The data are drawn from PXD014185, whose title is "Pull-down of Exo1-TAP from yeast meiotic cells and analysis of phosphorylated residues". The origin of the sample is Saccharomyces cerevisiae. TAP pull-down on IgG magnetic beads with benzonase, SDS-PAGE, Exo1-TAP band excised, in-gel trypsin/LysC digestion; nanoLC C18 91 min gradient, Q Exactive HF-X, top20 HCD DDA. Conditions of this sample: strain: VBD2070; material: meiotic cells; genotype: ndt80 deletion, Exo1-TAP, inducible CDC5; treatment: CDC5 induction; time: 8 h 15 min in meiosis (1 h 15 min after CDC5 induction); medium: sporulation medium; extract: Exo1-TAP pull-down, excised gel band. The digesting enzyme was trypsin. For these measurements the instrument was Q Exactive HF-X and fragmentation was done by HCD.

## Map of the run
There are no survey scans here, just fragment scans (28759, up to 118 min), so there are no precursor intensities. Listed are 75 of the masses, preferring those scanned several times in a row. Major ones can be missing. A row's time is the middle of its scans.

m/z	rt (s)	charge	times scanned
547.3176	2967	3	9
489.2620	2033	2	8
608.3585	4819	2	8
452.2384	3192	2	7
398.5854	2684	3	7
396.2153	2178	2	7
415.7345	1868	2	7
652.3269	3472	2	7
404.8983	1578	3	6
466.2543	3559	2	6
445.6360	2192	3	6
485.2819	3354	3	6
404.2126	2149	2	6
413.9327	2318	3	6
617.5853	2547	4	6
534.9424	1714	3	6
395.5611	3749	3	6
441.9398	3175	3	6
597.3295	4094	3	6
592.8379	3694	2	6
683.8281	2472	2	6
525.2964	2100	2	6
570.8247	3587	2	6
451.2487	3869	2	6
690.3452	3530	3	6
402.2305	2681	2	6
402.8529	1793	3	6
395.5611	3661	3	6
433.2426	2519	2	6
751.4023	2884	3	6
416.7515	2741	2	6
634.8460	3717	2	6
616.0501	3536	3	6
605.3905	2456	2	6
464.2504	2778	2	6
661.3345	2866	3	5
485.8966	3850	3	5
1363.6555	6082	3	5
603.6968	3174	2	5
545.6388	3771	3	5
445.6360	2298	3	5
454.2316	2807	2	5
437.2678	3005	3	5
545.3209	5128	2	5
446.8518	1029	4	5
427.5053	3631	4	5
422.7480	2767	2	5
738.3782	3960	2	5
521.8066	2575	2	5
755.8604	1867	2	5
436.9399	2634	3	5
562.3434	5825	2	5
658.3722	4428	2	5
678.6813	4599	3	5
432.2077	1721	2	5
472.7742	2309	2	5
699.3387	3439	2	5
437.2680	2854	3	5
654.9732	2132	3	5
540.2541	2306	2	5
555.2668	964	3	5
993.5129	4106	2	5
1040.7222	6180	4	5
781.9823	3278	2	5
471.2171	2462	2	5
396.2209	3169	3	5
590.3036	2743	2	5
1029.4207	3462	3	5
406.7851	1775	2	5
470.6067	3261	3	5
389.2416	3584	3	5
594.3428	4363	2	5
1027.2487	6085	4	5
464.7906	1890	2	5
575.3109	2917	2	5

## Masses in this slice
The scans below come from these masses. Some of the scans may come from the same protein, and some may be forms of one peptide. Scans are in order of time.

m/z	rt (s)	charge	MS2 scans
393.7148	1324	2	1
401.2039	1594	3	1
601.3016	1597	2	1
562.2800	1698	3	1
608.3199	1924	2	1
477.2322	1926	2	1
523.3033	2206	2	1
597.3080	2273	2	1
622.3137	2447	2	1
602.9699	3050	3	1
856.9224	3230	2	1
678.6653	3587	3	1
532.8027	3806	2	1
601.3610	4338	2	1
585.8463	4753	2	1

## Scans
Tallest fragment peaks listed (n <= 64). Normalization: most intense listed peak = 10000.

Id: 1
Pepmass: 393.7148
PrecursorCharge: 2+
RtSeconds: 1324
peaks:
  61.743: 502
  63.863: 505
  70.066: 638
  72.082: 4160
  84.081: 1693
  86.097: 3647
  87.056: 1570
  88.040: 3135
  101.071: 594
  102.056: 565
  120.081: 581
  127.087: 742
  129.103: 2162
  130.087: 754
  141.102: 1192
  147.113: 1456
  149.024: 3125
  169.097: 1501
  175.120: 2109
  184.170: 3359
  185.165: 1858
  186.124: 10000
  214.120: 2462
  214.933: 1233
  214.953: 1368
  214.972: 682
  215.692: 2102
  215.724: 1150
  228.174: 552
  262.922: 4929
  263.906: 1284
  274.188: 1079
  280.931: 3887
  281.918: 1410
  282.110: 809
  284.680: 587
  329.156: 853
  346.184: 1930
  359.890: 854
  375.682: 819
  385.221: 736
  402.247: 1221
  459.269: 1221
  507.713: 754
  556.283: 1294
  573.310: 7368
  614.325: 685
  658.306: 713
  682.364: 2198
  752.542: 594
Interpreted peaks: 175.120 y1; 346.184 y3; 459.269 y4; 573.310 y5; 214.120 b2; 329.156 y3-NH3; 556.283 y5-NH3; 87.056 a1; 186.124 a2; 72.082 imm. V; 86.097 imm. L/I
Proposed sequence: NVNLGNR
Reliability: medium, 65%
Protein: E3 ubiquitin-protein ligase HUL5 (HUL5, P53119), if the peptide is right

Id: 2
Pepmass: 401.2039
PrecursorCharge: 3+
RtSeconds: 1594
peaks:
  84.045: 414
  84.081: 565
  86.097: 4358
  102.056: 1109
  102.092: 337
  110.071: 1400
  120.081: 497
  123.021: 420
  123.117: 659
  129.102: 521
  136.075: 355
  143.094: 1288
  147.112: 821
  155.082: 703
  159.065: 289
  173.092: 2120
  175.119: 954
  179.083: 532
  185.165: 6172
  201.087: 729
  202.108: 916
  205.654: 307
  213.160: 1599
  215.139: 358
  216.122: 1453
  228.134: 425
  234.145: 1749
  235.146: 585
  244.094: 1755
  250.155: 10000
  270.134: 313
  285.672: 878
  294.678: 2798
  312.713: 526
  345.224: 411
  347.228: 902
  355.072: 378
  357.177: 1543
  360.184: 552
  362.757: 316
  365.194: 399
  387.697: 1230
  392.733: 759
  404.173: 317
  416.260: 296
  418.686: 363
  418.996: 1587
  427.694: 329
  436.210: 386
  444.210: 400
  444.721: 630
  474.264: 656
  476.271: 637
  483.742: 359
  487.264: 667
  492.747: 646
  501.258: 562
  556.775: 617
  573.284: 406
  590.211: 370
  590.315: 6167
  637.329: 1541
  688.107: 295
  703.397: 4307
Interpreted peaks: 175.119 y1; 345.224 y3; 474.264 y4; 637.329 y5; 387.697 y6^2; 444.721 y7^2; 501.258 y8^2; 201.087 b2; 436.210 y7-NH3^2; 492.747 y8-NH3^2; 556.775 y9-H2O^2; 173.092 a2; 357.177 ELN internal; 365.194 LNH internal; 84.045 imm. E-H2O; 86.097 imm. L/I; 102.056 imm. E; 110.071 imm. H; 136.075 imm. Y
Proposed sequence: AELNHYEAVR
Reliability: high, 99%
Protein: Peroxisomal ATPase PEX6 (PEX6, P33760)

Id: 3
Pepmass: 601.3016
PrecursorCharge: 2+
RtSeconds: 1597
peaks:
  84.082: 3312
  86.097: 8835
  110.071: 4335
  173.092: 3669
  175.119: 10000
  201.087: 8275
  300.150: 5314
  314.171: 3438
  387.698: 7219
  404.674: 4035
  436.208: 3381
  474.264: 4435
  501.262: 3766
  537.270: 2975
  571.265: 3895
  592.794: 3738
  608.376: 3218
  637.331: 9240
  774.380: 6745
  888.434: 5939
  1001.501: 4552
The same neutral mass as scan 2, in a different charge state and at about the same time. Shared peaks include that scan's b2, y1, y4, y5, y6^2 and y8^2.
Interpreted peaks: 175.119 y1; 474.264 y4; 637.331 y5; 774.380 y6; 387.698 y6^2; 888.434 y7; 1001.501 y8; 501.262 y8^2; 201.087 b2; 314.171 b3; 436.208 y7-NH3^2; 173.092 a2; 592.794 p-NH3^2; 86.097 imm. L/I; 110.071 imm. H
Proposed sequence: AELNHYEAVR
Reliability: high, 99%
Protein: Peroxisomal ATPase PEX6 (PEX6, P33760)

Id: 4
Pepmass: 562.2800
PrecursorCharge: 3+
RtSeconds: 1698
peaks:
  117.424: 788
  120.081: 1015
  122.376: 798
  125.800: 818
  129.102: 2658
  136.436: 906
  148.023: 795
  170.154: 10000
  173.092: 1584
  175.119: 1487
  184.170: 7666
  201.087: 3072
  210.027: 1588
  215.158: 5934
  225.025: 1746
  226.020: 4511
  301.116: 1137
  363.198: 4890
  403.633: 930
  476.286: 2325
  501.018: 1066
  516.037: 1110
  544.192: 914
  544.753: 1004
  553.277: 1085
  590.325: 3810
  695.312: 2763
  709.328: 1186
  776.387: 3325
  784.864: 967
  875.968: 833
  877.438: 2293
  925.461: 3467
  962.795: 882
Interpreted peaks: 175.119 y1; 363.198 y3; 476.286 y4; 590.325 y5; 776.387 y7; 877.438 y8; 695.312 b6; 784.864 y14-NH3^2; 301.116 GEN internal
Proposed sequence: VSQHNELTGENISTR
Reliability: high, 99%
Protein: Peroxisomal ATPase PEX6 (PEX6, P33760)

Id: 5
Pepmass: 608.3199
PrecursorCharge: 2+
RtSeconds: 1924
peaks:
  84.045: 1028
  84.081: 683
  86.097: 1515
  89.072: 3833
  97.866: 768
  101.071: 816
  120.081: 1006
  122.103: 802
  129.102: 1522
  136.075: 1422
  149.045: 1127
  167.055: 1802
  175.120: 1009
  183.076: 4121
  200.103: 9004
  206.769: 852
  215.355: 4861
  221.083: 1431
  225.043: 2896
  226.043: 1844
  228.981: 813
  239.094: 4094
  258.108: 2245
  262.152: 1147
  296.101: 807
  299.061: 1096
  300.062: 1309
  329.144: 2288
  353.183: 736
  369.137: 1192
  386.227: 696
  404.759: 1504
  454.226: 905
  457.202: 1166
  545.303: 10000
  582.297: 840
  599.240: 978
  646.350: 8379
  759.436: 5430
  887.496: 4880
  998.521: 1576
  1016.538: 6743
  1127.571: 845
Interpreted peaks: 175.120 y1; 262.152 y2; 545.303 y5; 646.350 y6; 759.436 y7; 887.496 y8; 1016.538 y9; 200.103 b2; 329.144 b3; 457.202 b4; 998.521 y9-H2O; 1127.571 y10-NH3; 183.076 b2-NH3; 258.108 QE internal; 84.045 imm. E-H2O; 86.097 imm. L/I; 101.071 imm. Q
Proposed sequence: AQEQLTPSVSR
Reliability: high, 99%
Protein: Peroxisomal ATPase PEX6 (PEX6, P33760)

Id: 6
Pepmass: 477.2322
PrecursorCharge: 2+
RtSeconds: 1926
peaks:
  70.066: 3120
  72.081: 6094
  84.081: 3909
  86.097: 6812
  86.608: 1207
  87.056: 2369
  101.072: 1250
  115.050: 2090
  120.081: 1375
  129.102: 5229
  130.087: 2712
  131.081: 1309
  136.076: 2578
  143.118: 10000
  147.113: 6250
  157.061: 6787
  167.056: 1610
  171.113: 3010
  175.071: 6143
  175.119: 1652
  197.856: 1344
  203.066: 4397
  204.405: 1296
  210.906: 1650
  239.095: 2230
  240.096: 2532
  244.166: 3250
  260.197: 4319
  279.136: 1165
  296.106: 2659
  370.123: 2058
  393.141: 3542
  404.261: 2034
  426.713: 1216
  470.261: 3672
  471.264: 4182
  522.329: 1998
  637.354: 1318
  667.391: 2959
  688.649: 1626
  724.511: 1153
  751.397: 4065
Interpreted peaks: 147.113 y1; 260.197 y2; 522.329 y4; 637.354 y5; 751.397 y6; 203.066 b2; 129.102 y1-H2O; 130.087 y1-NH3; 175.071 a2; 393.141 NDY internal; 72.081 imm. V; 84.081 imm. K-NH3; 86.097 imm. L/I; 87.056 imm. N; 136.076 imm. Y
Proposed sequence: SDNDYVLK
Reliability: fairly high, 90%
Protein: E3 ubiquitin-protein ligase HUL5 (HUL5, P53119)

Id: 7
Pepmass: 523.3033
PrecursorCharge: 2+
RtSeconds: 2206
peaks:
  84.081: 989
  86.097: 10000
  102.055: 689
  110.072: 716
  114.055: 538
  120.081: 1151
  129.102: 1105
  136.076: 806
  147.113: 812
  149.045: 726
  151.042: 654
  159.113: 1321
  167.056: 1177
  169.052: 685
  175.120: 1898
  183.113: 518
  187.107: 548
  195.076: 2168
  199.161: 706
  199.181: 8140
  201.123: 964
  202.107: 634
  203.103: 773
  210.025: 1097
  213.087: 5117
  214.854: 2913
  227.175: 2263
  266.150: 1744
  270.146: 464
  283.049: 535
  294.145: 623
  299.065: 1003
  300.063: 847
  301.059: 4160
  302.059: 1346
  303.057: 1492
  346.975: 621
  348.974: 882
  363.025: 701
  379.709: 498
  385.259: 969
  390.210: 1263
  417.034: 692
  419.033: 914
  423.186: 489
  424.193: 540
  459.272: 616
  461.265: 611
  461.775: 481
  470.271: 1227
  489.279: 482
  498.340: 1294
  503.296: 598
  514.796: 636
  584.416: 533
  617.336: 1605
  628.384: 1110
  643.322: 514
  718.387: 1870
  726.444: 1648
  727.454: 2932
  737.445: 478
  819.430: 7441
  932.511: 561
Interpreted peaks: 175.120 y1; 390.210 y3; 503.296 y4; 617.336 y5; 718.387 y6; 819.430 y7; 932.511 y8; 227.175 b2; 199.181 a2; 514.796 p-NH3^2; 86.097 imm. L/I
Proposed sequence: LITTNITNR
Reliability: high, 98%
Protein: Peroxisomal ATPase PEX6 (PEX6, P33760)

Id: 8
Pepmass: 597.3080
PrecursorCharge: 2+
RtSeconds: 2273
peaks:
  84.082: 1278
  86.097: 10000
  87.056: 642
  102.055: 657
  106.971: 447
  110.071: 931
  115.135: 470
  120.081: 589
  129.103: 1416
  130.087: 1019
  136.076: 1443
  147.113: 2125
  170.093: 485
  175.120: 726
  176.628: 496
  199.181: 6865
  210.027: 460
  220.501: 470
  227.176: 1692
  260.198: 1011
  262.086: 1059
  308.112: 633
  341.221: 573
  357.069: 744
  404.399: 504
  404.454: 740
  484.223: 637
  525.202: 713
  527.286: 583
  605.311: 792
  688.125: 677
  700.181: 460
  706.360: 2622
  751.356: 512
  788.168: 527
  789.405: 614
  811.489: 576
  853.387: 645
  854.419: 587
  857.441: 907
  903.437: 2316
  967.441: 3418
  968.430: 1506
Interpreted peaks: 147.113 y1; 260.198 y2; 605.311 y5; 706.360 y6; 853.387 y7; 967.441 y8; 484.223 y8^2; 227.176 b2; 341.221 b3; 129.103 y1-H2O; 130.087 y1-NH3; 789.405 y7-CH4SO; 903.437 y8-CH4SO; 199.181 a2; 262.086 NM(ox) internal; 84.082 imm. K-NH3; 86.097 imm. L/I; 87.056 imm. N; 102.055 imm. E
Proposed sequence: LLNM(ox)TTDEIK
Reliability: high, 99%
Protein: E3 ubiquitin-protein ligase HUL5 (HUL5, P53119)

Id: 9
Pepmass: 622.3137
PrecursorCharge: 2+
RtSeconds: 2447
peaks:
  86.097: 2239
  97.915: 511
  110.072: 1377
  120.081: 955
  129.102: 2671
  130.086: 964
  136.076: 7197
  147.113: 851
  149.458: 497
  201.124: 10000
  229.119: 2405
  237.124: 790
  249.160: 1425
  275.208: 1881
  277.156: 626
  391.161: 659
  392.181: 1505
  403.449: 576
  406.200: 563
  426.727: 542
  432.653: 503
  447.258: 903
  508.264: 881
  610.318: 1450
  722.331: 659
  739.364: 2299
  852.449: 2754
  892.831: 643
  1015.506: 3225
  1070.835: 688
Interpreted peaks: 147.113 y1; 275.208 y2; 447.258 y4; 610.318 y5; 739.364 y6; 852.449 y7; 426.727 y7^2; 1015.506 y8; 508.264 y8^2; 229.119 b2; 392.181 b3; 129.102 y1-H2O; 130.086 y1-NH3; 722.331 y6-NH3; 201.124 a2; 249.160 IY-CO internal; 277.156 IY internal; 406.200 YLE internal; 86.097 imm. L/I; 136.076 imm. Y
Proposed sequence: DIYLEYGDKK
Reliability: high, 99%
Protein: Peroxisomal ATPase PEX6 (PEX6, P33760)

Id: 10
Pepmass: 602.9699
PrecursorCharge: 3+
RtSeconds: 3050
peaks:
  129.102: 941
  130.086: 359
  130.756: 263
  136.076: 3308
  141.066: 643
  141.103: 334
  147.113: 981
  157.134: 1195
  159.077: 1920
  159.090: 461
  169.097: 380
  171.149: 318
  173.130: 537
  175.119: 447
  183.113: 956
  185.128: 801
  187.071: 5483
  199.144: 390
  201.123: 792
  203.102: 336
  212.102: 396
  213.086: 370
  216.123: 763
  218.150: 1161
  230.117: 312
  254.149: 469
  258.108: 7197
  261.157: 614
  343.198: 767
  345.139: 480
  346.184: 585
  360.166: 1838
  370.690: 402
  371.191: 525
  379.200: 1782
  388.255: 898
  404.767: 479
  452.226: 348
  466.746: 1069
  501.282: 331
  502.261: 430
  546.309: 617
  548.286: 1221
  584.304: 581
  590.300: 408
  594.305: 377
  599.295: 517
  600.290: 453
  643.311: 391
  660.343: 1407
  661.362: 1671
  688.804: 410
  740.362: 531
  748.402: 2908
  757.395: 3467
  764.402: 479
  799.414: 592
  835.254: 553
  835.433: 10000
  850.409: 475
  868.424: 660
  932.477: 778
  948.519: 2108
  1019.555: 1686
Interpreted peaks: 175.119 y1; 346.184 y3; 660.343 y6; 757.395 y7; 379.200 y7^2; 201.123 b2; 452.226 b4; 599.295 b5; 799.414 b7; 643.311 y6-NH3; 740.362 y7-NH3; 370.690 y7-NH3^2; 183.113 b2-H2O; 868.424 b8-H2O; 173.130 a2; 136.076 imm. Y; 371.191 y7-NH3^2+i
Proposed sequence: LSHNFLSSYPNSLGNR as its M+1 isotope
Reliability: high, 99%
Protein: E3 ubiquitin-protein ligase HUL5 (HUL5, P53119)

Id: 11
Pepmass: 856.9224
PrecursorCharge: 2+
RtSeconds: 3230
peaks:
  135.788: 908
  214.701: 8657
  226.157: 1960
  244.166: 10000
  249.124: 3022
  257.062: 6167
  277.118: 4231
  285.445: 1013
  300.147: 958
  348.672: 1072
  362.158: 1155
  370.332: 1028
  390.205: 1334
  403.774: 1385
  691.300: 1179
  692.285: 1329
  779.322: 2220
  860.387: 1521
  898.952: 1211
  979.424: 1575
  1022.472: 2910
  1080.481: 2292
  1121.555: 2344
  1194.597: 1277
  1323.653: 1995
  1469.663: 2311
Interpreted peaks: 244.166 y2; 1121.555 y10; 1323.653 y12; 277.118 b2; 390.205 b3; 1022.472 b9; 226.157 y2-H2O; 249.124 a2
Proposed sequence: EFLTTVSDEGFKDPK
Reliability: fairly high, 90%
Protein: E3 ubiquitin-protein ligase HUL5 (HUL5, P53119)

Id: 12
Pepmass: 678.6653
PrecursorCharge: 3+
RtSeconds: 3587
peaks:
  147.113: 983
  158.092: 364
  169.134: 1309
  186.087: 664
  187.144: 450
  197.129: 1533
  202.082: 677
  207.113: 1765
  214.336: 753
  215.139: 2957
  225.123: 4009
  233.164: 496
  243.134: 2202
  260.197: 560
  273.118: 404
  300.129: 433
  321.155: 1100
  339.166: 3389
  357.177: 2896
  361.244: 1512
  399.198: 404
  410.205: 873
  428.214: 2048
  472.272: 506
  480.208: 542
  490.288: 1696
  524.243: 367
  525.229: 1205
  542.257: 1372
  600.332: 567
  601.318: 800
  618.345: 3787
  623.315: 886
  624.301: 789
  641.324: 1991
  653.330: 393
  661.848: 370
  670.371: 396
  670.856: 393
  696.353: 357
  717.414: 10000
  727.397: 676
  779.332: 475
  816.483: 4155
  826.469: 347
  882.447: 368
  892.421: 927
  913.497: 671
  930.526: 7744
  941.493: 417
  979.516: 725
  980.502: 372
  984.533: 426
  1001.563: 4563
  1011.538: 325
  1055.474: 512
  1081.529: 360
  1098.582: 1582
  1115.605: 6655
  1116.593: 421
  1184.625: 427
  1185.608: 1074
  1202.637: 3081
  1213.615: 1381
Interpreted peaks: 147.113 y1; 696.353 y6; 882.447 y8; 979.516 y9; 779.332 b6; 892.421 b7; 1055.474 b8
Proposed sequence: TNDRYELYPSVVYDATK
Reliability: low, 50%
Protein: E3 ubiquitin-protein ligase HUL5 (HUL5, P53119), if the peptide is right

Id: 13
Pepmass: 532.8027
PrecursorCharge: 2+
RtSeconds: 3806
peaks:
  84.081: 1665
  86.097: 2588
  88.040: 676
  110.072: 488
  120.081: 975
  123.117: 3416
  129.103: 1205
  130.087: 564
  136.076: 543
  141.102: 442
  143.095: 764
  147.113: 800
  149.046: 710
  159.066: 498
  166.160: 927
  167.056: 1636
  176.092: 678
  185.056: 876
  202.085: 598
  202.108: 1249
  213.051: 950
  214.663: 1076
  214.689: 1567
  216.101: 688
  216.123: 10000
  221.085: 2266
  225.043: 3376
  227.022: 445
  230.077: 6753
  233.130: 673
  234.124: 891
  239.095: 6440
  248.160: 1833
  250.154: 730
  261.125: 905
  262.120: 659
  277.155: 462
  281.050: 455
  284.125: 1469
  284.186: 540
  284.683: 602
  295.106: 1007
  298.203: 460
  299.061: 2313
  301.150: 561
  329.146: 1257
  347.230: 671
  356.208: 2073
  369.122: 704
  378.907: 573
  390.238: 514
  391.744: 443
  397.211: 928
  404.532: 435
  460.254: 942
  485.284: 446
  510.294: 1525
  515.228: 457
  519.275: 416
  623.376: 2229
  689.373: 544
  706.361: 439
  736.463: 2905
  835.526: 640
Interpreted peaks: 147.113 y1; 248.160 y2; 347.230 y3; 510.294 y4; 623.376 y5; 736.463 y6; 835.526 y7; 230.077 b2; 329.146 b3; 129.103 y1-H2O; 130.087 y1-NH3; 213.051 b2-NH3; 88.040 a1; 202.085 a2; 301.150 a3; 390.238 LLY internal; 84.081 imm. K-NH3; 86.097 imm. L/I; 136.076 imm. Y
Proposed sequence: DNVLLYVTK
Reliability: high, 99%
Protein: E3 ubiquitin-protein ligase HUL5 (HUL5, P53119)

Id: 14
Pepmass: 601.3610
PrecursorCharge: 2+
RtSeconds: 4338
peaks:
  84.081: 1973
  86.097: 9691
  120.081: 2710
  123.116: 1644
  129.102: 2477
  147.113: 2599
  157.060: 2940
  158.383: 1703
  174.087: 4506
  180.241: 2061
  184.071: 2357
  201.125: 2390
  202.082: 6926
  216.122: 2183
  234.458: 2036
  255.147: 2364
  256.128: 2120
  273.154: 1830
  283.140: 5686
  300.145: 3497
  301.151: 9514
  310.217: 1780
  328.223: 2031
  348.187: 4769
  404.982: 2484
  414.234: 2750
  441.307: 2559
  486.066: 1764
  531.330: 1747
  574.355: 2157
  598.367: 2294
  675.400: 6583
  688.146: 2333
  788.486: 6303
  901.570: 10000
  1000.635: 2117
Interpreted peaks: 147.113 y1; 348.187 y3; 574.355 y5; 675.400 y6; 788.486 y7; 901.570 y8; 1000.635 y9; 202.082 b2; 301.151 b3; 414.234 b4; 129.102 y1-H2O; 184.071 b2-H2O; 283.140 b3-H2O; 174.087 a2; 273.154 a3; 201.125 LS internal; 328.223 LIT internal; 441.307 LITL internal; 84.081 imm. K-NH3; 86.097 imm. L/I
Proposed sequence: NSVLITLLSNK
Reliability: high, 99%
Protein: E3 ubiquitin-protein ligase HUL5 (HUL5, P53119)

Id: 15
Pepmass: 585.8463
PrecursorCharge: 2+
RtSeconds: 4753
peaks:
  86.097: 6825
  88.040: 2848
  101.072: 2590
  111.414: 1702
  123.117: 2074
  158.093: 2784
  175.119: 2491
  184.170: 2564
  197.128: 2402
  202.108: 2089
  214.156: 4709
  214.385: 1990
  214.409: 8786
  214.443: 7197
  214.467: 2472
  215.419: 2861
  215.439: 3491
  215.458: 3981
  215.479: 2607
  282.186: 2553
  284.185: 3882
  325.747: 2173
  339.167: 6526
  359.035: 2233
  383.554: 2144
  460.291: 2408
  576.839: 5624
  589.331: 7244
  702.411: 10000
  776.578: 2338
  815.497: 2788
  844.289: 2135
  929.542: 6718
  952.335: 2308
Interpreted peaks: 175.119 y1; 460.291 y4; 589.331 y5; 702.411 y6; 815.497 y7; 929.542 y8; 158.093 y1-NH3; 339.167 b3-NH3; 101.072 a1; 214.156 a2; 576.839 p-H2O^2; 86.097 imm. L/I
Proposed sequence: QLNILEALTR
Reliability: high, 99%
Protein: Peroxisomal ATPase PEX6 (PEX6, P33760)

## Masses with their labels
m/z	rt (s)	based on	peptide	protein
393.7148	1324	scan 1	NVNLGNR (uncertain)	HUL5, if the peptide is right
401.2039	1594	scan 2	AELNHYEAVR	PEX6
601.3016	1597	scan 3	AELNHYEAVR	PEX6
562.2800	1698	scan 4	VSQHNELTGENISTR	PEX6
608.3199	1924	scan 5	AQEQLTPSVSR	PEX6
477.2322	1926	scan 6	SDNDYVLK	HUL5
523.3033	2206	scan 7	LITTNITNR	PEX6
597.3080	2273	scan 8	LLNM(ox)TTDEIK	HUL5
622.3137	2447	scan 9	DIYLEYGDKK	PEX6
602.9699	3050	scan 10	LSHNFLSSYPNSLGNR as its M+1 isotope	HUL5
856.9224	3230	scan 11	EFLTTVSDEGFKDPK	HUL5
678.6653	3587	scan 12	TNDRYELYPSVVYDATK (uncertain)	HUL5, if the peptide is right
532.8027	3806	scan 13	DNVLLYVTK	HUL5
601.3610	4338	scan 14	NSVLITLLSNK	HUL5
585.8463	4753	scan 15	QLNILEALTR	PEX6

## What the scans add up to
- Scans 2, 3, 4, 5, 7, 9 and 15: 6 peptides of Peroxisomal ATPase PEX6 (PEX6, P33760). These scans cover residues 21-30, 416-424, 908-917, 966-980 and 1004-1024 of its 1030 residues.
- Scans 6, 8, 10, 11, 13 and 14: 6 peptides of E3 ubiquitin-protein ligase HUL5 (HUL5, P53119). These scans cover residues 99-114, 261-268, 309-319, 604-618, 701-710 and 742-750 of its 910 residues. Scans 1 and 12 may belong here too.